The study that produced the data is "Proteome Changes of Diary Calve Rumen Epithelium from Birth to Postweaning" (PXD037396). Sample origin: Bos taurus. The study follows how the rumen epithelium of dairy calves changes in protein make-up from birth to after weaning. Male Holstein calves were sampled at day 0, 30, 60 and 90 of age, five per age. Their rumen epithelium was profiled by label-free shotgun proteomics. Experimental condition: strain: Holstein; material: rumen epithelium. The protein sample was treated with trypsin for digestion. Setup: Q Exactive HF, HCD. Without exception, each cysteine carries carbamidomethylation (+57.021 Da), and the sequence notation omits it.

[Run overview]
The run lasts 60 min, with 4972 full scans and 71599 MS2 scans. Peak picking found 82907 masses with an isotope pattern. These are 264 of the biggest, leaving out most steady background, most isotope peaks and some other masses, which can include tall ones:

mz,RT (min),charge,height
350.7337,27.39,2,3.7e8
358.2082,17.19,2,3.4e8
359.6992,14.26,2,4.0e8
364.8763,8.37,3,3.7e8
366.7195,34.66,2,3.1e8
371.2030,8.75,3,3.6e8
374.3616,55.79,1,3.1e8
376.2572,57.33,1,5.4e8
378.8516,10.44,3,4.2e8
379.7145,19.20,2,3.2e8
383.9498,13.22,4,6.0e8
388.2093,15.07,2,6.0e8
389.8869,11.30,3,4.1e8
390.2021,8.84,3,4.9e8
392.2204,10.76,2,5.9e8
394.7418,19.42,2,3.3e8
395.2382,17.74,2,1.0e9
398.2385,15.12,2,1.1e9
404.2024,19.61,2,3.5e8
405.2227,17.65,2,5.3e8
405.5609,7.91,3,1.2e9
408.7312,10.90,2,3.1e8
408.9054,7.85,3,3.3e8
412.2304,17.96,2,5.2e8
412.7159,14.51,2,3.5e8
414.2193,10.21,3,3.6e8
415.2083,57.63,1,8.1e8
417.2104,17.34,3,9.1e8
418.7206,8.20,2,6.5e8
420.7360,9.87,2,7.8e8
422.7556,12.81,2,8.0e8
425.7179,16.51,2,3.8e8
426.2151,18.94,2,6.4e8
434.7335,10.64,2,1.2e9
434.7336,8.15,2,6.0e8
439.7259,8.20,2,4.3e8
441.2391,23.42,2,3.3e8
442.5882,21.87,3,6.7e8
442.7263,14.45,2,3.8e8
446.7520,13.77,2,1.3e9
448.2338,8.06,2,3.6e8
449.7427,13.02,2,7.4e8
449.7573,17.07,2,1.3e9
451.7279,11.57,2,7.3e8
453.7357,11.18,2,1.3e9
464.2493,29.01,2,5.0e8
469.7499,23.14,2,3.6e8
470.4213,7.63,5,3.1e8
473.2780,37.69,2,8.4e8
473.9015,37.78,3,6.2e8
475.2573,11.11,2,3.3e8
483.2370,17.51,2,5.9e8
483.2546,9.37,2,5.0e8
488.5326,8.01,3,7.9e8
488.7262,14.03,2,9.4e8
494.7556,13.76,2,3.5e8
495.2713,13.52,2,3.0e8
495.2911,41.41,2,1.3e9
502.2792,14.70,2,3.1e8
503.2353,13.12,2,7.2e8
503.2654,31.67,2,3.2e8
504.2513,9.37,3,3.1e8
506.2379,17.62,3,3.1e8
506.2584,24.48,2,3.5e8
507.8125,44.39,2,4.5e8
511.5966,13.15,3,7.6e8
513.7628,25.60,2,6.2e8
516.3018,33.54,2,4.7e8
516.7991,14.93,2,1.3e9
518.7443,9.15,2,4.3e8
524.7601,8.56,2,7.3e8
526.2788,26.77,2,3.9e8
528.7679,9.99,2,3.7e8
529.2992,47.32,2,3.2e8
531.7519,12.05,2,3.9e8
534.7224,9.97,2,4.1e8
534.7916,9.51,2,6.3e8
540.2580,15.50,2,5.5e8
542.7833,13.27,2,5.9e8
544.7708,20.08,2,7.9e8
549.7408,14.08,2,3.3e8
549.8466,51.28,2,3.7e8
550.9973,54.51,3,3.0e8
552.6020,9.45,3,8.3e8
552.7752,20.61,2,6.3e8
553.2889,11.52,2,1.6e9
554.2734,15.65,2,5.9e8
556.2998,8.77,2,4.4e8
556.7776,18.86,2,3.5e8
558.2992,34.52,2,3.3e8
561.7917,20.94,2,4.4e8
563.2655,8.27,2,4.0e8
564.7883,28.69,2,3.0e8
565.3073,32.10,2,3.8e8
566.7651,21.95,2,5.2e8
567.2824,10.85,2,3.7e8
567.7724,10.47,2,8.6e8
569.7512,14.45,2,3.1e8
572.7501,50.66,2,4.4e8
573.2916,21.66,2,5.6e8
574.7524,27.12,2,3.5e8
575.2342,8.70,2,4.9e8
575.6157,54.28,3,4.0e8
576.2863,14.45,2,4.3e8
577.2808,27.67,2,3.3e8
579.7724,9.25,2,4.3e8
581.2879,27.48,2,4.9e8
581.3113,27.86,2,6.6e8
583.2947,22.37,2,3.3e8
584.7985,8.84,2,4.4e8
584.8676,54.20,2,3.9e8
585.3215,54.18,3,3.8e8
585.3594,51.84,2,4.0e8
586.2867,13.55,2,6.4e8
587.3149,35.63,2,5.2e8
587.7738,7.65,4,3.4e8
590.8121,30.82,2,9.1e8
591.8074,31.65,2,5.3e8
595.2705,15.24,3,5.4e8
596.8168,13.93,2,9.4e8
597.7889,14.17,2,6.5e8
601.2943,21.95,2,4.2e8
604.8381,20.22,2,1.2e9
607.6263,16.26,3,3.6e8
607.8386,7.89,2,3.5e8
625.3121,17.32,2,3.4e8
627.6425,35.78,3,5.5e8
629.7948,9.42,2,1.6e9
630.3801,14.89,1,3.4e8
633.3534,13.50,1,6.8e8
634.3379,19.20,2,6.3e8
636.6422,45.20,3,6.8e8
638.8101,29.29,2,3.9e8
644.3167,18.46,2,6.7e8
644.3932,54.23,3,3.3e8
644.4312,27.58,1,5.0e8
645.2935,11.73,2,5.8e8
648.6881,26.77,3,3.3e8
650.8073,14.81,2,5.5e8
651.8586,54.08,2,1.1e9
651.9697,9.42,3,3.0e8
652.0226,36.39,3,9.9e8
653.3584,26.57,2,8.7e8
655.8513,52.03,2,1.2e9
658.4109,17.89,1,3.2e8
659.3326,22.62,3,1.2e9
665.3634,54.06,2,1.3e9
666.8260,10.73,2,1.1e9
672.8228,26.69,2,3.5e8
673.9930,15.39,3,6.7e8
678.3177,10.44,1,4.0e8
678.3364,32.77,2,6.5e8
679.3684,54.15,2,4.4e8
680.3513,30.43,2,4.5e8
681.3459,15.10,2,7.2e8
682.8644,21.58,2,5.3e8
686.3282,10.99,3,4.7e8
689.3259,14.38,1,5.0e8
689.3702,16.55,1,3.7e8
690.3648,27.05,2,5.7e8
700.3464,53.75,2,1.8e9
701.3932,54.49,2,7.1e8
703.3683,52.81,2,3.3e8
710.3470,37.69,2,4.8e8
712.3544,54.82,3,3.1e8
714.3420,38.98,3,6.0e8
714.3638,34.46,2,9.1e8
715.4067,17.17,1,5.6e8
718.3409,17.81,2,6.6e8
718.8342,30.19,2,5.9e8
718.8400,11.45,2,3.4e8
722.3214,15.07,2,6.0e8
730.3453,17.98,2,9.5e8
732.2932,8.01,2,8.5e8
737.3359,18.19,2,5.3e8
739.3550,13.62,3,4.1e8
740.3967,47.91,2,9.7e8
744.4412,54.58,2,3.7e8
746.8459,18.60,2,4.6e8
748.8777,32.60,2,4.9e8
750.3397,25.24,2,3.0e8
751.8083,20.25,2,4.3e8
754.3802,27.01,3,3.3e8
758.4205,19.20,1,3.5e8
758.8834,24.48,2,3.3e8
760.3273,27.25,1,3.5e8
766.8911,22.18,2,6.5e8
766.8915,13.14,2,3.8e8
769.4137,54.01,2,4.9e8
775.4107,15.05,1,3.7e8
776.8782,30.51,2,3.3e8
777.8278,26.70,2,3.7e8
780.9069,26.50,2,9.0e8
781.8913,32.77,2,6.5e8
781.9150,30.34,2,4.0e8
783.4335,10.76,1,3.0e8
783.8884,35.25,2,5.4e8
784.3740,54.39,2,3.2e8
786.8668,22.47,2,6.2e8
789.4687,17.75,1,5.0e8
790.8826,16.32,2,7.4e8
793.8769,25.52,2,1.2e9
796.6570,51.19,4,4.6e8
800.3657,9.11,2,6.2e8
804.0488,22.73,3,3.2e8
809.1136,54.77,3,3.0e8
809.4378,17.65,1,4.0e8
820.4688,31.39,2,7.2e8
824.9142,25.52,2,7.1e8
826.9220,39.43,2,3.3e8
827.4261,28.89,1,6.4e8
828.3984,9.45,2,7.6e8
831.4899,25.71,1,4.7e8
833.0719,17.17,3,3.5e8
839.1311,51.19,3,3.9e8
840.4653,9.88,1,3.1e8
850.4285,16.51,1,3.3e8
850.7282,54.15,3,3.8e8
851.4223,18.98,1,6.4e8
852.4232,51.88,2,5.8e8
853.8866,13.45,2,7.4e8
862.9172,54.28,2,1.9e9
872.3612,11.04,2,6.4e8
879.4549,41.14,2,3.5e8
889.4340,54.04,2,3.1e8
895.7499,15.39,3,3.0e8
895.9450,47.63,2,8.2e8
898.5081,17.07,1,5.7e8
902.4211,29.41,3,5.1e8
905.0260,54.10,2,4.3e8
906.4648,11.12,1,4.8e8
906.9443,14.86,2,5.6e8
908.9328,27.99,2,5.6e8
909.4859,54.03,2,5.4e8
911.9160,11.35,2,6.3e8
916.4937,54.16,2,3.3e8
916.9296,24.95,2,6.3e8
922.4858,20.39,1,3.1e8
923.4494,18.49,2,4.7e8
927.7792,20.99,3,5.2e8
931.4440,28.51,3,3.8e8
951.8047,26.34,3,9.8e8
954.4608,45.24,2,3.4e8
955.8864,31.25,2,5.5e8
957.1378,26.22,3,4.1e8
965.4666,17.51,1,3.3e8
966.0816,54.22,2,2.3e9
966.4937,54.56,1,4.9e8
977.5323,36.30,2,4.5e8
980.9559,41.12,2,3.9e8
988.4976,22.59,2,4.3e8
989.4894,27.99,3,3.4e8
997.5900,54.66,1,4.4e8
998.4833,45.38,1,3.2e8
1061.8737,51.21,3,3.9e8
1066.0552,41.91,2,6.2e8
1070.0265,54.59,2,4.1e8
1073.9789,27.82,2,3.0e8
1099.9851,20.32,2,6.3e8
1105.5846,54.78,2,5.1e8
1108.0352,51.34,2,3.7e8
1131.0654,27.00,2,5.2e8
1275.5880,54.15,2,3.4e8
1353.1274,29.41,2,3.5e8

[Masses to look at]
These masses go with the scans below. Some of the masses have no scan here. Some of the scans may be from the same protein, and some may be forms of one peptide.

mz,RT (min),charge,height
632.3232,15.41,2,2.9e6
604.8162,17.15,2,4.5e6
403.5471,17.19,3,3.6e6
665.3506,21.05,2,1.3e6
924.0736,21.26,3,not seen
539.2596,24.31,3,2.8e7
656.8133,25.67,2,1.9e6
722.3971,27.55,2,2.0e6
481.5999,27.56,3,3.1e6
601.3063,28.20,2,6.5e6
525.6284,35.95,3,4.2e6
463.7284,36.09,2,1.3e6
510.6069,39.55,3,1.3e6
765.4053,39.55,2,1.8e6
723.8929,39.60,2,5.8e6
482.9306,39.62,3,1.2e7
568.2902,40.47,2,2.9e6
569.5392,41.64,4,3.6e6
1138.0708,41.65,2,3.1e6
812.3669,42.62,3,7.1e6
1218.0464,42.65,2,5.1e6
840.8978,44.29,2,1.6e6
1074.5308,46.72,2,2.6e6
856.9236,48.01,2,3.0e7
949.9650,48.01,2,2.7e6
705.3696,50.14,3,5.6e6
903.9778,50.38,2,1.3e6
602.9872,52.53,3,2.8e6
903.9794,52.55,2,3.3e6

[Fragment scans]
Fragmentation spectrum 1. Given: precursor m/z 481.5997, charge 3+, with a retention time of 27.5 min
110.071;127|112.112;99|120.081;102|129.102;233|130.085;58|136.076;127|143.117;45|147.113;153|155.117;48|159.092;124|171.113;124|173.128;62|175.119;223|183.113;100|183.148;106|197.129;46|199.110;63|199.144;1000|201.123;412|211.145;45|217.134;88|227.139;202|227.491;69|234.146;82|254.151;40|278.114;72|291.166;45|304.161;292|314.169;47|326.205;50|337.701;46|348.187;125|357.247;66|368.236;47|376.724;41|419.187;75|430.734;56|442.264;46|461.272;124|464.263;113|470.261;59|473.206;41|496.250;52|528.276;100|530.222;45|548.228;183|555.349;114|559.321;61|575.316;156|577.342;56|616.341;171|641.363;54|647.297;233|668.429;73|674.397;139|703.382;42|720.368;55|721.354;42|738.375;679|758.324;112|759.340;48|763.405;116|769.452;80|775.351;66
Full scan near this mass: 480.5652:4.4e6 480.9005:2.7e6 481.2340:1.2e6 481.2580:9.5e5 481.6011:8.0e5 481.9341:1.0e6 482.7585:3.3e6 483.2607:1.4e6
Best hit: LKEALLQVEDER
Probability correct: 99%
Matched peaks: y1 at 175.119, y2 at 304.161, internal EAL at 314.169, b6-NH3^2+ at 326.205, y3 at 419.187, b4 at 442.264, internal LQVE at 470.261, y9-NH3^2+ at 528.276, y4-H2O at 530.222, y4 at 548.228, b5 at 555.349, y5 at 647.297, b6 at 668.429, y6-NH3 at 758.324, y6 at 775.351

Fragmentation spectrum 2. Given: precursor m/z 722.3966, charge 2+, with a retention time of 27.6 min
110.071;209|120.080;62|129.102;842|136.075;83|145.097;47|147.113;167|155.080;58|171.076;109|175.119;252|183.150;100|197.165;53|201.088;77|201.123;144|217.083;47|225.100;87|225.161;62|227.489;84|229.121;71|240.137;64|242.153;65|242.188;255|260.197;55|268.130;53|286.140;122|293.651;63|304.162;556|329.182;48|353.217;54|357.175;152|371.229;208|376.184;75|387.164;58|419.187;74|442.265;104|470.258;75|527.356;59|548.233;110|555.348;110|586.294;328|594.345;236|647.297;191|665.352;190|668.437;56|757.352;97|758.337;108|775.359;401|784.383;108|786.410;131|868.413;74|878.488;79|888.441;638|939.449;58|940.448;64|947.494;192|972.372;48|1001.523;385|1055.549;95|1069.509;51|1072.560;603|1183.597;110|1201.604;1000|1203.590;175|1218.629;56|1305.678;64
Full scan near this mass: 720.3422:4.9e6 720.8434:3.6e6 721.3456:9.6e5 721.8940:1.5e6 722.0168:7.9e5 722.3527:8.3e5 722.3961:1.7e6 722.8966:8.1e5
Best hit: LKEALLQVEDER with an M+1 precursor
Probability correct: 99%
Matched peaks: y1 at 175.119, internal EA at 201.088, b2-NH3 at 225.161, b2 at 242.188, y2 at 304.162, internal KEA at 329.182, b3-H2O at 353.217, internal QVE at 357.175, b3 at 371.229, y3 at 419.187, b4 at 442.265, internal LQVE at 470.258, a5 at 527.356, y4 at 548.233, b5 at 555.348, y5 at 647.297, y11^2+ at 665.352, b6 at 668.437, y6-H2O at 757.352, y6-NH3 at 758.337, y6 at 775.359, y7 at 888.441, y8 at 1001.523, y9-NH3 at 1055.549, y9 at 1072.560, y10-H2O at 1183.597, y10 at 1201.604

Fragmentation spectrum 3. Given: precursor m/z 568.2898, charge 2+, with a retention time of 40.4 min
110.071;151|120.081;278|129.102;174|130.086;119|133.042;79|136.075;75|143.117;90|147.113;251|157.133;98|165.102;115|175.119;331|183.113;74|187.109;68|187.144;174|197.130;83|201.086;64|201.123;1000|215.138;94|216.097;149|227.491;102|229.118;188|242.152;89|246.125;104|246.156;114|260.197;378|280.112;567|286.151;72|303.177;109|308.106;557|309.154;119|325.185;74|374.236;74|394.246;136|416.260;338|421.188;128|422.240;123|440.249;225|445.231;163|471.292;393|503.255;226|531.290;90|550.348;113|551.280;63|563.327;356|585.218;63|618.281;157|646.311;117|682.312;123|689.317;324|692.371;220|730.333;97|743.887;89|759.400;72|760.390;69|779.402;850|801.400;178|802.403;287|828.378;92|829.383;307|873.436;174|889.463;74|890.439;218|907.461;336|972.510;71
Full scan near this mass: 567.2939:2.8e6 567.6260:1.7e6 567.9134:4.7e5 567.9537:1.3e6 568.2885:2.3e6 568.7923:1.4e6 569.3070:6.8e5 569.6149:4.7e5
Best hit: DLQSEFGIAR
Probability correct: 99%
Matched peaks: Imm-F at 120.081, y1 at 175.119, a2 at 201.123, b2 at 229.118, y2 at 246.156, y4 at 416.260, y8-H2O^2+ at 445.231, y5 at 563.327, y6 at 692.371, y7 at 779.402, y8 at 907.461
Likely interfering peptide: VDVERDNLLDDLQR/3 at m/z 567.29, with y2 at 303.177, y4 at 531.290, y5 at 646.311, y6 at 759.400, b7 at 828.378

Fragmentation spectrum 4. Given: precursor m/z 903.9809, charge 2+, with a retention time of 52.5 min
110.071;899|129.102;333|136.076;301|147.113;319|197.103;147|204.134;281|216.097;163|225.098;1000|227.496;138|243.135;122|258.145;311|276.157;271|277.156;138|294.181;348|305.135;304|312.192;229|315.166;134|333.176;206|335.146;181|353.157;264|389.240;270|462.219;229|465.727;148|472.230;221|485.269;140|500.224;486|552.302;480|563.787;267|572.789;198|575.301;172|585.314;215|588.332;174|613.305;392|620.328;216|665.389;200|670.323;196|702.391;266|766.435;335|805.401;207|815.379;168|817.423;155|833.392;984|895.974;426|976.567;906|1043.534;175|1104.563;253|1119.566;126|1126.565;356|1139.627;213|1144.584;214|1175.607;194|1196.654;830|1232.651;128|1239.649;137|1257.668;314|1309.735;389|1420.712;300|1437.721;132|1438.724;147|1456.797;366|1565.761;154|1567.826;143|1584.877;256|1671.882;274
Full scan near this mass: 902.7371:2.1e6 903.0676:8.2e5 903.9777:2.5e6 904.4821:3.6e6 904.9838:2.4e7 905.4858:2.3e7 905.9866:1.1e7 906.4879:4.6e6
Best hit: KLQDFASTVELLEEGK
Probability correct: 99%
Matched peaks: y1-H2O at 129.102, y1 at 147.113, y2 at 204.134, y3-H2O at 315.166, y3 at 333.176, y4 at 462.219, b4 at 485.269, y5 at 575.301, y7 at 817.423, y10 at 1104.563, b10 at 1119.566, y11 at 1175.607, b11 at 1232.651, y13 at 1437.721, y13 iso1 at 1438.724, y14 at 1565.761

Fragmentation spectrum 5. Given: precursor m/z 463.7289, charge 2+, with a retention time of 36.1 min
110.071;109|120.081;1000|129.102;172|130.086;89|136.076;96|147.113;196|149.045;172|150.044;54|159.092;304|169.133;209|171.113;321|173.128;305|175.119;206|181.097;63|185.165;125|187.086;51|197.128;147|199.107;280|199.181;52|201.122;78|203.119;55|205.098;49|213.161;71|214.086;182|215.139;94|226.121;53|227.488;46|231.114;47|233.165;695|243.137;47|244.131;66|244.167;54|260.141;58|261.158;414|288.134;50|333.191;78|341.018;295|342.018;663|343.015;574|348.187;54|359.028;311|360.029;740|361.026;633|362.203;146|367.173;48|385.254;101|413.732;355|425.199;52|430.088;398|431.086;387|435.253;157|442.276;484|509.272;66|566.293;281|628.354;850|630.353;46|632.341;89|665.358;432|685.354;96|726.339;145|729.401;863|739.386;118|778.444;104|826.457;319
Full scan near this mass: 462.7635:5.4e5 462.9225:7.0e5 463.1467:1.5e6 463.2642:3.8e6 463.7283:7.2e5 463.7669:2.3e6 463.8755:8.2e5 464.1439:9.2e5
Best hit: FM(ox)ADLWK
Probability correct: 90%
Matched peaks: Imm-F at 120.081, y1-H2O at 129.102, y1-NH3 at 130.086, y1 at 147.113, Imm-W at 159.092, b2-CH4SO at 231.114, y2 at 333.191, y5 at 632.341

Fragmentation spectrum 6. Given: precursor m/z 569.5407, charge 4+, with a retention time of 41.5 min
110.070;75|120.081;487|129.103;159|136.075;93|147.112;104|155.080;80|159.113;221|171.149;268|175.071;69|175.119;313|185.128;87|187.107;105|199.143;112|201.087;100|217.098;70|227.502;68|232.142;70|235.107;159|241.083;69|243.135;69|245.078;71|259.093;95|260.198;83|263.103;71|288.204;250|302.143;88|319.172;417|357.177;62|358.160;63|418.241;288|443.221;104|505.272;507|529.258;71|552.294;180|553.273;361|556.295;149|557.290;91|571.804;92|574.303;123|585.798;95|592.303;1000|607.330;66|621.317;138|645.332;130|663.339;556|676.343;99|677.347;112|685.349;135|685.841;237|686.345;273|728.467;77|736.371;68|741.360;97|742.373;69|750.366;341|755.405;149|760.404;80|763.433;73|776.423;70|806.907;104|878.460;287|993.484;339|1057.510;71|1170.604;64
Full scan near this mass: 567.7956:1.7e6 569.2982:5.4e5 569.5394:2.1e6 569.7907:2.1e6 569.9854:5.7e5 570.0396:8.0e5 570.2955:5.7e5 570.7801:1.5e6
Best hit: KQADLEKDELAEELASSVSGR
Probability correct: 99%
Matched peaks: b2-H2O^2+ at 120.081, internal SV-CO at 159.113, internal SS at 175.071, y1 at 175.119, internal LA at 185.128, internal SV at 187.107, internal AE at 201.087, y2 at 232.142, internal EE-H2O at 241.083, internal LE at 243.135, internal DE at 245.078, internal EE at 259.093, y3-NH3 at 302.143, y3 at 319.172, internal DLE at 358.160, y4 at 418.241, b4 at 443.221, y5 at 505.272, b9^2+ at 529.258, y11^2+ at 553.273, y6-H2O at 574.303, b10^2+ at 585.798, y6 at 592.303, b11^2+ at 621.317, y7-H2O at 645.332, y7 at 663.339, b6 at 685.349, b12^2+ at 685.841, b12^2+ iso1 at 686.345, b13-H2O^2+ at 741.360, b13^2+ at 750.366, y8 at 776.423, b14^2+ at 806.907, b9 at 1057.510, b10 at 1170.604

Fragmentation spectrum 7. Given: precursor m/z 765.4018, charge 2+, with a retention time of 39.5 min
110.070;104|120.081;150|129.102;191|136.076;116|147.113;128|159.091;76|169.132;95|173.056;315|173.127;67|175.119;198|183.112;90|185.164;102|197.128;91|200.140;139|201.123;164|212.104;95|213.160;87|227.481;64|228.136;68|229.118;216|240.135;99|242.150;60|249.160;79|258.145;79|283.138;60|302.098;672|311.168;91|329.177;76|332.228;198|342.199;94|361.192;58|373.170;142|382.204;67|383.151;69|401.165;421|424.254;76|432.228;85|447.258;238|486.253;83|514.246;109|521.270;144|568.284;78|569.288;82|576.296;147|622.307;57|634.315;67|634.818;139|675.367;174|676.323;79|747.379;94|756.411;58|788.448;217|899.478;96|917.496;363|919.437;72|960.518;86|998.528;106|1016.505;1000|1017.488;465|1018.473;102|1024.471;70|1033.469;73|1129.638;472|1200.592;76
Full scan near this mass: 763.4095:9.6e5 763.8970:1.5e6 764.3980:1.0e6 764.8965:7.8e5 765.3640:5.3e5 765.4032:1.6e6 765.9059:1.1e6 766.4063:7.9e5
Best hit: GDEVIVELVEN(deam)GKK
Probability correct: 99%
Matched peaks: y1-H2O at 129.102, y1 at 147.113, b2 at 173.056, b3 at 302.098, y3 at 332.228, internal EVI at 342.199, a4 at 373.170, b4-H2O at 383.151, b4 at 401.165, y4 at 447.258, a5 at 486.253, b5 at 514.246, y5 at 576.296, y6 at 675.367, y7 at 788.448, y8-H2O at 899.478, y8 at 917.496, y10 at 1129.638

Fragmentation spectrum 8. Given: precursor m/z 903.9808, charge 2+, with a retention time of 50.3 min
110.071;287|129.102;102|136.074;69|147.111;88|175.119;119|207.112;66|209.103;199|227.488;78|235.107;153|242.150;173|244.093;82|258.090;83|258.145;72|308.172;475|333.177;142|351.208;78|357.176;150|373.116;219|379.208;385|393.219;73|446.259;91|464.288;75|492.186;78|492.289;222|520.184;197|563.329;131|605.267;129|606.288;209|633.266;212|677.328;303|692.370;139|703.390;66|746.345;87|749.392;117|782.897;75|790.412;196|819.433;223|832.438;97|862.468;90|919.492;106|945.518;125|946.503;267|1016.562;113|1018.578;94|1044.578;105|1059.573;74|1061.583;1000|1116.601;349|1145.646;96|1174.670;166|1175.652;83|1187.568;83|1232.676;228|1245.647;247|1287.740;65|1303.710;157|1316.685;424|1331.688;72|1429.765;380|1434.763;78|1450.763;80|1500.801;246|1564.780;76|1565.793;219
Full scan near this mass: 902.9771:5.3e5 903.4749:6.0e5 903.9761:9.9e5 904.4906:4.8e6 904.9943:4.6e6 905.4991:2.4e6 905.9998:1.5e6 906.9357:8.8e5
Best hit: LQDFASTVELLEEGKK
Probability correct: 90%
Matched peaks: y1-H2O at 129.102, y1 at 147.111, b2 at 242.150, b3 at 357.176, y6 at 703.390, b7-NH3 at 746.345, y8 at 945.518, y9 at 1044.578, y10 at 1145.646, y11 at 1232.676, y12 at 1303.710, y13 at 1450.763, y14 at 1565.793

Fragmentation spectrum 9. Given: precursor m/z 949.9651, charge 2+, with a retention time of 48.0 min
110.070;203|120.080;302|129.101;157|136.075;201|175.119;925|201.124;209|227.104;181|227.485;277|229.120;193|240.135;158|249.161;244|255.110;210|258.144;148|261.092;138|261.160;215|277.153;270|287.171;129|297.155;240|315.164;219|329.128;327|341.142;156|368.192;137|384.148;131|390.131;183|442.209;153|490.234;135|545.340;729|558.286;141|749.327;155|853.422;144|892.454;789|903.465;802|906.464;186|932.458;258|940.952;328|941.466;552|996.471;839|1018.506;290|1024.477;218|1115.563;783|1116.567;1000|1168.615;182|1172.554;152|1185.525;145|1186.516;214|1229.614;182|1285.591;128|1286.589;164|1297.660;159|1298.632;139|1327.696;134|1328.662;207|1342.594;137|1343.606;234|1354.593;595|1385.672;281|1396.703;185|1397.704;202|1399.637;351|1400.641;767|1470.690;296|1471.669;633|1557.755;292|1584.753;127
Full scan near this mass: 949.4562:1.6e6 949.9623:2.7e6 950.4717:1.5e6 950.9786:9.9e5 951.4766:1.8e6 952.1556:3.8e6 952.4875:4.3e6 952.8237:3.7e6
Best hit: DRELGPGGVDWGDSLGLR
Probability correct: 90%
Matched peaks: y1 at 175.119, internal SLG-H2O at 240.135, b2-NH3 at 255.110, internal SLG at 258.144, b3-NH3 at 384.148, y5 at 545.340, y17^2+ at 892.454, y8 at 903.465, b10 at 996.471, y13 at 1328.662, b13 at 1354.593, y14 at 1385.672
Likely interfering peptide: GGSLLAGGGGFGGGSLYGGGGSR/2 at m/z 949.45, with b4 at 315.164, y6 at 490.234, y12 at 1024.477, y15 at 1285.591, y17 at 1399.637

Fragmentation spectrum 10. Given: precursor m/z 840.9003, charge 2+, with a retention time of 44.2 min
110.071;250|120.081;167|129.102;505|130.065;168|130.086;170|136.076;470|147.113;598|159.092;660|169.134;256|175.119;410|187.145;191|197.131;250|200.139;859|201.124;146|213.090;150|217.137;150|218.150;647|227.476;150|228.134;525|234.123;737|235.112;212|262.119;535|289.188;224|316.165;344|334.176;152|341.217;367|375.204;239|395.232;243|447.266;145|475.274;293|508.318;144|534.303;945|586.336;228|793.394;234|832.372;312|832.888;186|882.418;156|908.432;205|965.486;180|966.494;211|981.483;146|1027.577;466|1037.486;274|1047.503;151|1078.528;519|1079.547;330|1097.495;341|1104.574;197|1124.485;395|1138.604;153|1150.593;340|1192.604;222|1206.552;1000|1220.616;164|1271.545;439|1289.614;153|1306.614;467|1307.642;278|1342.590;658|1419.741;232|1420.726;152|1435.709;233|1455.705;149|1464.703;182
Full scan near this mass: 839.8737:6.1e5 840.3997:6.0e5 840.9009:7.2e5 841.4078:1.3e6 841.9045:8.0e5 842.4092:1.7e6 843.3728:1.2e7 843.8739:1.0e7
Best hit: NFINNPVAQADWAAK with a sodium ion in place of a proton (+21.982 Da) (unlocalised)
Probability correct: 90%
Matched peaks: Imm-F at 120.081, y1-H2O at 129.102, y1-NH3 at 130.086, y1 at 147.113, Imm-W at 159.092, y2-H2O at 200.139, y2-NH3 at 201.124, y2 at 218.150, a2 at 234.123, b2 at 262.119, y3 at 289.188, b3 at 375.204, y4 at 475.274, y8 at 882.418, y9 at 981.483, y10 at 1078.528, b11 at 1206.552, y12 at 1306.614

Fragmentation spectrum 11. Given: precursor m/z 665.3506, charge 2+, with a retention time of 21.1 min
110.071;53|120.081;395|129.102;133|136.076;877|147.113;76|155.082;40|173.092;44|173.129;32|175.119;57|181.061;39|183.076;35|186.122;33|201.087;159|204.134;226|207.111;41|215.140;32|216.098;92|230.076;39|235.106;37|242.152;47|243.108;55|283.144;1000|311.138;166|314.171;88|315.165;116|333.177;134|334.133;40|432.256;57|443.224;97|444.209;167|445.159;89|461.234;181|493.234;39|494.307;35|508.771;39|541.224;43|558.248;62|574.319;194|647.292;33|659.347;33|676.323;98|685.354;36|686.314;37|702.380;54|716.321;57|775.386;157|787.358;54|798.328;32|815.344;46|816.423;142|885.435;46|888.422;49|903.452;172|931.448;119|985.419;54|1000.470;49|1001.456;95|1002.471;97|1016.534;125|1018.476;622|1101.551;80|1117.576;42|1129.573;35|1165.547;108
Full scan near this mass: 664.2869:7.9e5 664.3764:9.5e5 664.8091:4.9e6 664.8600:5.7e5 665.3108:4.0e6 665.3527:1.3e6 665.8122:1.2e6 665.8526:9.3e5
Best hit: EALLQVEDERK
Probability correct: 99%
Matched peaks: y1-H2O at 129.102, y1 at 147.113, a2 at 173.092, b2-H2O at 183.076, b2 at 201.087, b3 at 314.171, y3 at 432.256, y7-H2O^2+ at 443.224, y8^2+ at 508.771, y5 at 676.323, y6 at 775.386, y7-H2O at 885.435, y7 at 903.452, y8 at 1016.534
Likely interfering peptide: YFSDNQLQEGK/2 at m/z 664.81, with y2 at 204.134, b2 at 311.138, y3 at 333.177, y4 at 461.234, y5 at 574.319, y6 at 702.380, y7 at 816.423, y8 at 931.448, y9 at 1018.476, y10 at 1165.547

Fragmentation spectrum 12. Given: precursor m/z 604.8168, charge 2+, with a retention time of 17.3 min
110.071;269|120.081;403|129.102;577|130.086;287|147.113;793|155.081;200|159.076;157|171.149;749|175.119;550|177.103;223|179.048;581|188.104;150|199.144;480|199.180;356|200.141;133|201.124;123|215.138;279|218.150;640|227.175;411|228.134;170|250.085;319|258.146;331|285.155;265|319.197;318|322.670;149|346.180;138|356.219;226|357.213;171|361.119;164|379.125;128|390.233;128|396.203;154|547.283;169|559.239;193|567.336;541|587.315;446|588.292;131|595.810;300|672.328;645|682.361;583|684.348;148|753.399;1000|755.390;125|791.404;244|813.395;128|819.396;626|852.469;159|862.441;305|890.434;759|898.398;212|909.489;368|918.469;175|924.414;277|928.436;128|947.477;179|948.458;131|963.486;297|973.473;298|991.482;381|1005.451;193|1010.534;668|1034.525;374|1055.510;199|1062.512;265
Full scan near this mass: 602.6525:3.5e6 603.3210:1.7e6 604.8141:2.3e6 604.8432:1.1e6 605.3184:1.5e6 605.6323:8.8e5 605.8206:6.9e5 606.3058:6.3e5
Best hit: ASRDEIFATAK
Probability correct: 99%
Matched peaks: Imm-F at 120.081, y1-H2O at 129.102, y1-NH3 at 130.086, y1 at 147.113, b2 at 159.076, y2-H2O at 200.141, y2-NH3 at 201.124, y2 at 218.150, y3 at 319.197, y4 at 390.233, precursor-H2O^2+ at 595.810, b6 at 672.328, a7 at 791.404, b7 at 819.396, a8 at 862.441, b8 at 890.434, a9 at 963.486, b9-H2O at 973.473, b9 at 991.482, a10 at 1034.525, b10 at 1062.512

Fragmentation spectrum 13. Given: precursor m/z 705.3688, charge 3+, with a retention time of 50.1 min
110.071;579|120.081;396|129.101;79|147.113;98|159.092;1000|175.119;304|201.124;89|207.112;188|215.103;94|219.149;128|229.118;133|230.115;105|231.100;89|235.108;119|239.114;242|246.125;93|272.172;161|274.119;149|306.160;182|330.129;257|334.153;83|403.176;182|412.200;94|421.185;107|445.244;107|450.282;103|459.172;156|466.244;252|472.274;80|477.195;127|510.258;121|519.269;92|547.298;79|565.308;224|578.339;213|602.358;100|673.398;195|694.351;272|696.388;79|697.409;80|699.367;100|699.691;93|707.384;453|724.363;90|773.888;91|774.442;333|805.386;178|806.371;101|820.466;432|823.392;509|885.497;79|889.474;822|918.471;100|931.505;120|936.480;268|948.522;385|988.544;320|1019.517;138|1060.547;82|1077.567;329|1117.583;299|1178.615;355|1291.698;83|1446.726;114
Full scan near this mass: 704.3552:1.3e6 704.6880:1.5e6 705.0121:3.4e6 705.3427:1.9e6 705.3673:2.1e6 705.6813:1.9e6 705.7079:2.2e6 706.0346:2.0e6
Best hit: HTQVVEELTEQLEQFKR
Probability correct: 99%
Matched peaks: Imm-H at 110.071, Imm-F at 120.081, y1 at 175.119, internal VE-CO at 201.124, internal VE at 229.118, internal TQ at 230.115, internal TE at 231.100, b2 at 239.114, b7^2+ at 412.200, y3 at 450.282, b4 at 466.244, b9-H2O^2+ at 510.258, b9^2+ at 519.269, b5-H2O at 547.298, b5 at 565.308, y4 at 578.339, b6 at 694.351, precursor-H2O^3+ at 699.367, precursor-NH3^3+ at 699.691, y5 at 707.384, b7-H2O at 805.386, b7-NH3 at 806.371, y6 at 820.466, b7 at 823.392, b8-H2O at 918.471, y7-NH3 at 931.505, b8 at 936.480, y7 at 948.522, b9-H2O at 1019.517, y8-NH3 at 1060.547, y8 at 1077.567, y9 at 1178.615, y10 at 1291.698
Likely interfering peptide: FSWFVDDVEVNTATTKPR/3 at m/z 704.69, with b2 at 235.108, y2 at 272.172, b3 at 421.185, y5 at 602.358, y6 at 673.398, y7 at 774.442

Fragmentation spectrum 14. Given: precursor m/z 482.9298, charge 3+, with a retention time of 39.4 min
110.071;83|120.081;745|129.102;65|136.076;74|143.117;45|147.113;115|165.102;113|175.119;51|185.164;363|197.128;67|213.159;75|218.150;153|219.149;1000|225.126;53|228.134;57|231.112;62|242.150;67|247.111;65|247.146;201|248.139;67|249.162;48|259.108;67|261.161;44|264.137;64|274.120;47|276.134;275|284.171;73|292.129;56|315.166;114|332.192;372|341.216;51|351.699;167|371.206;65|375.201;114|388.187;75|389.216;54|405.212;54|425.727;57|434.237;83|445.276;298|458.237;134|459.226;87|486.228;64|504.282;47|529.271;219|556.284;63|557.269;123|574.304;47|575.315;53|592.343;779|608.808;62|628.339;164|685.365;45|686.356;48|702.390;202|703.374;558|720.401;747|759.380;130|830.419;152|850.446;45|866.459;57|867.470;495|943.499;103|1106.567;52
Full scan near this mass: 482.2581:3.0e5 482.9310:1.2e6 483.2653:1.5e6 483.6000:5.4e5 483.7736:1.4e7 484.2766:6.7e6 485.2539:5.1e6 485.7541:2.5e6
Best hit: VIQYLAMVASSHK
Probability correct: 99%
Matched peaks: Imm-H at 110.071, y1-H2O at 129.102, Imm-Y at 136.076, y1 at 147.113, a2 at 185.164, b2 at 213.159, y2 at 284.171, b3 at 341.216, y3 at 371.206, y4 at 458.237, b4 at 504.282, y5 at 529.271, y11-H2O^2+ at 608.808, y6 at 628.339, y7 at 759.380, y8 at 830.419, y9 at 943.499, y10 at 1106.567

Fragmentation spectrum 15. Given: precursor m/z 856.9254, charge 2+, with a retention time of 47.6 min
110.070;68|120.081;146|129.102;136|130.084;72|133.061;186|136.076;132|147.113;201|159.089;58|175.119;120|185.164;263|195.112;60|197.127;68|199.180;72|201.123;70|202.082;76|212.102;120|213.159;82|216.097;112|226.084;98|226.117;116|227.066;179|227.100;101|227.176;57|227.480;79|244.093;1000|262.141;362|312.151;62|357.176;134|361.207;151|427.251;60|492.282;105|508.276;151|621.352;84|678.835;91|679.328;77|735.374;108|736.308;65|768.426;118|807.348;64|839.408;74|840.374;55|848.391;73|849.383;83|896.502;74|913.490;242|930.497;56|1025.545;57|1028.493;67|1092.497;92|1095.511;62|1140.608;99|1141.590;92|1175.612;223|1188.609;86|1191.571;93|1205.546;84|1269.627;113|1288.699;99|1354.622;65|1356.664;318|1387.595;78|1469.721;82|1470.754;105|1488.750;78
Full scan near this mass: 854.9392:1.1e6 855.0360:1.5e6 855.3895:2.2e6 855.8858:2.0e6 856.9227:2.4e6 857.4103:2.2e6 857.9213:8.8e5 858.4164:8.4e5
Best hit: DQLSEDEKFLFVDK
Probability correct: 99%
Matched peaks: Imm-F at 120.081, y1-H2O at 129.102, y1-NH3 at 130.084, y1 at 147.113, internal LS at 201.123, a2 at 216.097, b2-H2O at 226.084, b2-NH3 at 227.066, b2 at 244.093, y2 at 262.141, b3 at 357.176, y3 at 361.207, y4 at 508.276, y5 at 621.352, y11^2+ at 678.835, y12^2+ at 735.374, y6 at 768.426, b9 at 1092.497, y9 at 1140.608, b10 at 1205.546, y10 at 1269.627, y11 at 1356.664

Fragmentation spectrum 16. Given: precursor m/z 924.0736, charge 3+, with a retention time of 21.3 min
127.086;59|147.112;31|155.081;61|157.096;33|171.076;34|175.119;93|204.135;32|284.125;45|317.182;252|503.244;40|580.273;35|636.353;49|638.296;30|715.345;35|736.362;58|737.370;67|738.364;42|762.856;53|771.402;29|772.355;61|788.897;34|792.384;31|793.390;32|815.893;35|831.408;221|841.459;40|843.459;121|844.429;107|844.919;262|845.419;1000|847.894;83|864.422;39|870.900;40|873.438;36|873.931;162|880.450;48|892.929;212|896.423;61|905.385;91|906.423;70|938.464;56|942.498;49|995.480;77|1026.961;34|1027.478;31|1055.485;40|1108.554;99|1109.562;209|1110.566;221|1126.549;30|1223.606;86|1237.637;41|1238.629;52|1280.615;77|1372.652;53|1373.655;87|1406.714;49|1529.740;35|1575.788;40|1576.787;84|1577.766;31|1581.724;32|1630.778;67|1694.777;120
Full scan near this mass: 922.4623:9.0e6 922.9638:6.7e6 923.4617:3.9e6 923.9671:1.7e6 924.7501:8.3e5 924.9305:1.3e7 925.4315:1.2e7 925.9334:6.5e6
Best hit: EWSQEGPAGSPADCPEEPSKTPEQR with an M+1 precursor
Probability correct: 60%
Matched peaks: y1 at 175.119, y15^2+ at 870.900, y8 at 942.498, y19^2+ at 1026.961, y20^2+ at 1055.485, y11-NH3 at 1280.615

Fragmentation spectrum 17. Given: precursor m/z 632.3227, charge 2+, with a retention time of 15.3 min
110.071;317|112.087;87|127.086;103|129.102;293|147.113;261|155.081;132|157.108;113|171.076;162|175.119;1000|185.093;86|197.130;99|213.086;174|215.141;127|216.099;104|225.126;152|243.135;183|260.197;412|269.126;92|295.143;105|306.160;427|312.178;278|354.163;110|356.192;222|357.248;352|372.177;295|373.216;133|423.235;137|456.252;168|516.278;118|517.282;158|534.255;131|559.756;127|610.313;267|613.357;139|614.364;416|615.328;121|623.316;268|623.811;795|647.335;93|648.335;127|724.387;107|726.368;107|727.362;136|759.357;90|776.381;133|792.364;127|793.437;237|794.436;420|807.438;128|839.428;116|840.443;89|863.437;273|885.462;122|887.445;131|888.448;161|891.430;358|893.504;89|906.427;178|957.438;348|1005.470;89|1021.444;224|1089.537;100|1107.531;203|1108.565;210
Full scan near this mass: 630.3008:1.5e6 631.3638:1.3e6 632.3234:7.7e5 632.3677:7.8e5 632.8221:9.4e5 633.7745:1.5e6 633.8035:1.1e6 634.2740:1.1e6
Best hit: RGNETSFVPTR
Probability correct: 99%
Matched peaks: Imm-R-NH3 at 112.087, y1-H2O at 157.108, y1 at 175.119, y3-NH3 at 356.192, y3 at 373.216, precursor-H2O^2+ at 623.316, precursor-NH3^2+ at 623.811, b7 at 792.364, y7 at 807.438, a8 at 863.437, b8 at 891.430, b10 at 1089.537, y10 at 1107.531

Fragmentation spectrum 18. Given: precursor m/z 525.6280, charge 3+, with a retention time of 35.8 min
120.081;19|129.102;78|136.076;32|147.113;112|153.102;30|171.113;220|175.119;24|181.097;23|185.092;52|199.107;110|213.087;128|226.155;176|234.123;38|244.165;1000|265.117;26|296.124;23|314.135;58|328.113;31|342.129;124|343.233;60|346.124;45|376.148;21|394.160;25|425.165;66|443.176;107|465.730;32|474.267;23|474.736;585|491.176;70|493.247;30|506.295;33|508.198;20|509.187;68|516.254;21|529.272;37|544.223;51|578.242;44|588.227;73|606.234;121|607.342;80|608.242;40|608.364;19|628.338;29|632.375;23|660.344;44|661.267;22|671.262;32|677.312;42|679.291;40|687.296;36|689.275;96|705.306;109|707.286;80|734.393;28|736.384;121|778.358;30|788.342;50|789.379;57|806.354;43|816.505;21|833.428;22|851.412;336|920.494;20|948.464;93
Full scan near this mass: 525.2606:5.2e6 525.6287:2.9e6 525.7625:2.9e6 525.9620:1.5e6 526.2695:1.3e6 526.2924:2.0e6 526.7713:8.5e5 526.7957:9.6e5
Compared with scan 14, this peptide measures about 128.09 Da heavier. The peaks in common include that scan's y1, y5 and y6. Moved by the same mass: that scan's b4 to 632.375 (b5 here).
Best hit: KVIQYLAMVASSHK
Probability correct: 90%
Matched peaks: y1-H2O at 129.102, Imm-Y at 136.076, y1 at 147.113, b4-H2O^2+ at 226.155, b8^2+ at 474.267, y5 at 529.272, y6 at 628.338, b5 at 632.375, b7 at 816.505

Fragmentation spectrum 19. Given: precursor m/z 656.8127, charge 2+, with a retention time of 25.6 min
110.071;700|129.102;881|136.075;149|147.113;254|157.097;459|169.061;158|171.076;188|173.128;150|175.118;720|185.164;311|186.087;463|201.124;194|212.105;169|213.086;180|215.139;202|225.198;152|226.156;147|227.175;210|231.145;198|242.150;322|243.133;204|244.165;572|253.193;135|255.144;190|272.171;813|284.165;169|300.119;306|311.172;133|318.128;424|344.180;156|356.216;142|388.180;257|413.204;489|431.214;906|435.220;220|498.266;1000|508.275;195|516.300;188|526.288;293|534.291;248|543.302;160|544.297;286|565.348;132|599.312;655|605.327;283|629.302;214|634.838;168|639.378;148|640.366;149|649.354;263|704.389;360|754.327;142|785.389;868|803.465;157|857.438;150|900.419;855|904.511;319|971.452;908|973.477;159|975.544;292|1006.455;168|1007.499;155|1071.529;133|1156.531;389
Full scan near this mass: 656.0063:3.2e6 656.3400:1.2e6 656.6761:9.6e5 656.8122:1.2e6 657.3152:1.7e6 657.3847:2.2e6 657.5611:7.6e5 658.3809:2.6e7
Best hit: GVGQADWTPEPR
Probability correct: 99%
Matched peaks: a2 at 129.102, b2 at 157.097, y1 at 175.118, y2-NH3 at 255.144, y2 at 272.171, y4 at 498.266, y5 at 599.312, y6 at 785.389, y7 at 900.419, y8 at 971.452, y10 at 1156.531

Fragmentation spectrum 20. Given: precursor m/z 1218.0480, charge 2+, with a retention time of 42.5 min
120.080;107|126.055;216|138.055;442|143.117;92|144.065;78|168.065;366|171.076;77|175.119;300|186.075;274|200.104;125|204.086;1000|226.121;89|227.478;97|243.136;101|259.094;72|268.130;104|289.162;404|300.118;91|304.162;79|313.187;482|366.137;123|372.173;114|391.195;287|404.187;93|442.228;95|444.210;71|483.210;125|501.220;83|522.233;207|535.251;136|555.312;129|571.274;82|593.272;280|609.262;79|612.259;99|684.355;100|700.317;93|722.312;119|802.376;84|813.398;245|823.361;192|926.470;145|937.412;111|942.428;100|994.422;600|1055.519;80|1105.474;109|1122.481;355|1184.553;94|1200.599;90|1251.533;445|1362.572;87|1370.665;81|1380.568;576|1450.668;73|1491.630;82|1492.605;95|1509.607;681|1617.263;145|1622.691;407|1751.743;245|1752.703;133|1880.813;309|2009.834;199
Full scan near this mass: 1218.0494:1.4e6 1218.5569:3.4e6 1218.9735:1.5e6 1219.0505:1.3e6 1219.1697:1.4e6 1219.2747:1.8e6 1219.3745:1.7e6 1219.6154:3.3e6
Best hit: IAQLEEELEEEQGNTEAMSER
Probability correct: 99%
Matched peaks: y1 at 175.119, internal AQ at 200.104, internal EE at 259.094, y2 at 304.162, b3 at 313.187, internal LEE at 372.173, y3 at 391.195, internal AQLE at 442.228, internal LEEE at 501.220, y4 at 522.233, b5 at 555.312, y5 at 593.272, b6 at 684.355, y6 at 722.312, b7 at 813.398, y7 at 823.361, b8 at 926.470, y8 at 937.412, y9 at 994.422, b9 at 1055.519, y10 at 1122.481, b10 at 1184.553, y11 at 1251.533, y12-H2O at 1362.572, y12 at 1380.568, y13 at 1509.607, y14 at 1622.691, y15 at 1751.743, y17 at 2009.834

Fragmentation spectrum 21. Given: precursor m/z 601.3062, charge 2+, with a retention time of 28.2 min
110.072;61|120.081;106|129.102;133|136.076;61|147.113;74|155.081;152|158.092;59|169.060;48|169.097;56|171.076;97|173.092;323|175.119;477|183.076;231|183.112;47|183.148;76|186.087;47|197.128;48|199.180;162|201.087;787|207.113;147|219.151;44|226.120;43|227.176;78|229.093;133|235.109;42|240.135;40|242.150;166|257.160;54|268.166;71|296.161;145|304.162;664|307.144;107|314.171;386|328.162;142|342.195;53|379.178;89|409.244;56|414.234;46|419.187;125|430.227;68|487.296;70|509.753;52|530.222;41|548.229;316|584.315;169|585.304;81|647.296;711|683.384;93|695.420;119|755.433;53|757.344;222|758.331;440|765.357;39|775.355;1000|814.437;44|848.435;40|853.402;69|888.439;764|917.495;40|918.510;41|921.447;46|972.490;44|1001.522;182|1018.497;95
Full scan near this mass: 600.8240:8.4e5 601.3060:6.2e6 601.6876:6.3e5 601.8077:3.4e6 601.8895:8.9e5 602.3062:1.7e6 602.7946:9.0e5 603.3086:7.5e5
Relative to scan 11, the neutral mass is about 128.09 Da lighter. Shared peaks include scan 11's b2 and b3. Moved by the same mass: that scan's y3 to 304.162 (y2 here), y5 to 548.229 (y4 here), y6 to 647.296 (y5 here), y7 to 775.355 (y6 here), y8 to 888.439 (y7 here).
Best hit: EALLQVEDER
Probability correct: 99%
Matched peaks: y1-NH3 at 158.092, a2 at 173.092, y1 at 175.119, b2-H2O at 183.076, internal LL-CO at 199.180, b2 at 201.087, internal LL at 227.176, internal LQ at 242.150, b3-H2O at 296.161, y2 at 304.162, b3 at 314.171, y6-H2O^2+ at 379.178, b4-H2O at 409.244, y3 at 419.187, y4-H2O at 530.222, y4 at 548.229, y5 at 647.296, y6-H2O at 757.344, y6-NH3 at 758.331, y6 at 775.355, y7 at 888.439, y8 at 1001.522

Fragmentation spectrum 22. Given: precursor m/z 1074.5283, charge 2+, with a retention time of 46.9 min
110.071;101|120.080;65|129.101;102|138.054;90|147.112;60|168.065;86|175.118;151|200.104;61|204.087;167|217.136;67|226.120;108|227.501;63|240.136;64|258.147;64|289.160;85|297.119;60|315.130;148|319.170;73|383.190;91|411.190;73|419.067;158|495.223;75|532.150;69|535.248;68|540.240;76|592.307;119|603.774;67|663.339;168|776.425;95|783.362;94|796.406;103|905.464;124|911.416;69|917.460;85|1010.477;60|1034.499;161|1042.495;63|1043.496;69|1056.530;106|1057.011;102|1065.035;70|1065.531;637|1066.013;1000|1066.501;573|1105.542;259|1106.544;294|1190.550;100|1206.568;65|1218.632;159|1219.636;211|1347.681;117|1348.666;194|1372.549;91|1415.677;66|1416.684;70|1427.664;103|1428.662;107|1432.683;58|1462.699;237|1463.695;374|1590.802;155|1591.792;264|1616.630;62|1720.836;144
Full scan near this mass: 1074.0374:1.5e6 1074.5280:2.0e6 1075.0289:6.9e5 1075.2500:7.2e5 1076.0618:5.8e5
Best hit: QADLEKDELAEELASSVSGR with an M+1 precursor
Probability correct: 99%
Matched peaks: y1 at 175.118, b2 at 200.104, b3-H2O at 297.119, b3 at 315.130, y3 at 319.170, b4-NH3 at 411.190, b5-NH3 at 540.240, y6 at 592.307, y7 at 663.339, y8 at 776.425, b7-NH3 at 783.362, y9 at 905.464, b8-H2O at 911.416, y10 at 1034.499, b9 at 1042.495, b9 iso1 at 1043.496, precursor-H2O^2+ at 1065.035, precursor-NH3^2+ at 1065.531, y11 at 1105.542, y11 iso1 at 1106.544, y12 at 1218.632, y12 iso1 at 1219.636, y13 at 1347.681, y14 at 1462.699, y14 iso1 at 1463.695, y15 at 1590.802, y15 iso1 at 1591.792

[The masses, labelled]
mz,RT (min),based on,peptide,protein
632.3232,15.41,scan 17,RGNETSFVPTR,MYH11
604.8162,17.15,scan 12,ASRDEIFATAK,MYH11
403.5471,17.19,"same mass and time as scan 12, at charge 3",ASRDEIFATAK,MYH11
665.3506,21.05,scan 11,EALLQVEDERK,MYH11
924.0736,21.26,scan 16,EWSQEGPAGSPADCPEEPSKTPEQR with an M+1 precursor (uncertain),"TNKS1BP1, if the peptide is right"
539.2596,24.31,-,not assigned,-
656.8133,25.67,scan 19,GVGQADWTPEPR,TNKS1BP1
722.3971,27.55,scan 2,LKEALLQVEDER with an M+1 precursor,MYH11
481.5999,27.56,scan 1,LKEALLQVEDER,MYH11
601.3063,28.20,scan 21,EALLQVEDER,MYH11
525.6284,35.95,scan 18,KVIQYLAMVASSHK,MYH11
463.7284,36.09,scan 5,FM(ox)ADLWK,MYH11
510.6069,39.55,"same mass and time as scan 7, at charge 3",GDEVIVELVEN(deam)GKK,MYH11
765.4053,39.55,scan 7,GDEVIVELVEN(deam)GKK,MYH11
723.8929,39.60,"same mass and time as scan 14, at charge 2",VIQYLAMVASSHK,MYH11
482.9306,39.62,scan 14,VIQYLAMVASSHK,MYH11
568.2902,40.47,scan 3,DLQSEFGIAR,TNKS1BP1
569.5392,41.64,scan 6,KQADLEKDELAEELASSVSGR,MYH11
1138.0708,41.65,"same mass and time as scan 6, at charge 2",KQADLEKDELAEELASSVSGR,MYH11
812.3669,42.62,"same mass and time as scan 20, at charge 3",IAQLEEELEEEQGNTEAMSER,MYH11
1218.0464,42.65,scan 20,IAQLEEELEEEQGNTEAMSER,MYH11
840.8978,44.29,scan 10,NFINNPVAQADWAAK with a sodium ion in place of a proton (+21.982 Da) (unlocalised),MYH11
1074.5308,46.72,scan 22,QADLEKDELAEELASSVSGR with an M+1 precursor,MYH11
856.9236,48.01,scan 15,DQLSEDEKFLFVDK,MYH11
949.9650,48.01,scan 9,DRELGPGGVDWGDSLGLR,TNKS1BP1
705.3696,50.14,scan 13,HTQVVEELTEQLEQFKR,MYH11
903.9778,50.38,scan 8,LQDFASTVELLEEGKK,MYH11
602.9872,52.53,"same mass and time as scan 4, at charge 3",KLQDFASTVELLEEGK,MYH11
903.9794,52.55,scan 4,KLQDFASTVELLEEGK,MYH11

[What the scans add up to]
- Scans 1, 2, 4, 5, 6, 7, 8, 10, 11, 12, 13, 14, 15, 17, 18, 20, 21 and 22: 17 peptides of Myosin-11 (MYH11, A0A3Q1LWN6). These scans cover residues 5-33, 55-68, 190-203, 621-627, 1208-1224, 1386-1402, 1673-1683, 1711-1731, 1745-1765, 1858-1870 and 1937-1947 of its 1979 residues.
- Scans 3, 9 and 19: 3 peptides of Tankyrase 1 binding protein 1 (TNKS1BP1, A0A3Q1N4H7). These scans cover residues 832-841 and 1349-1378 of its 1774 residues. Scan 16 may belong here too.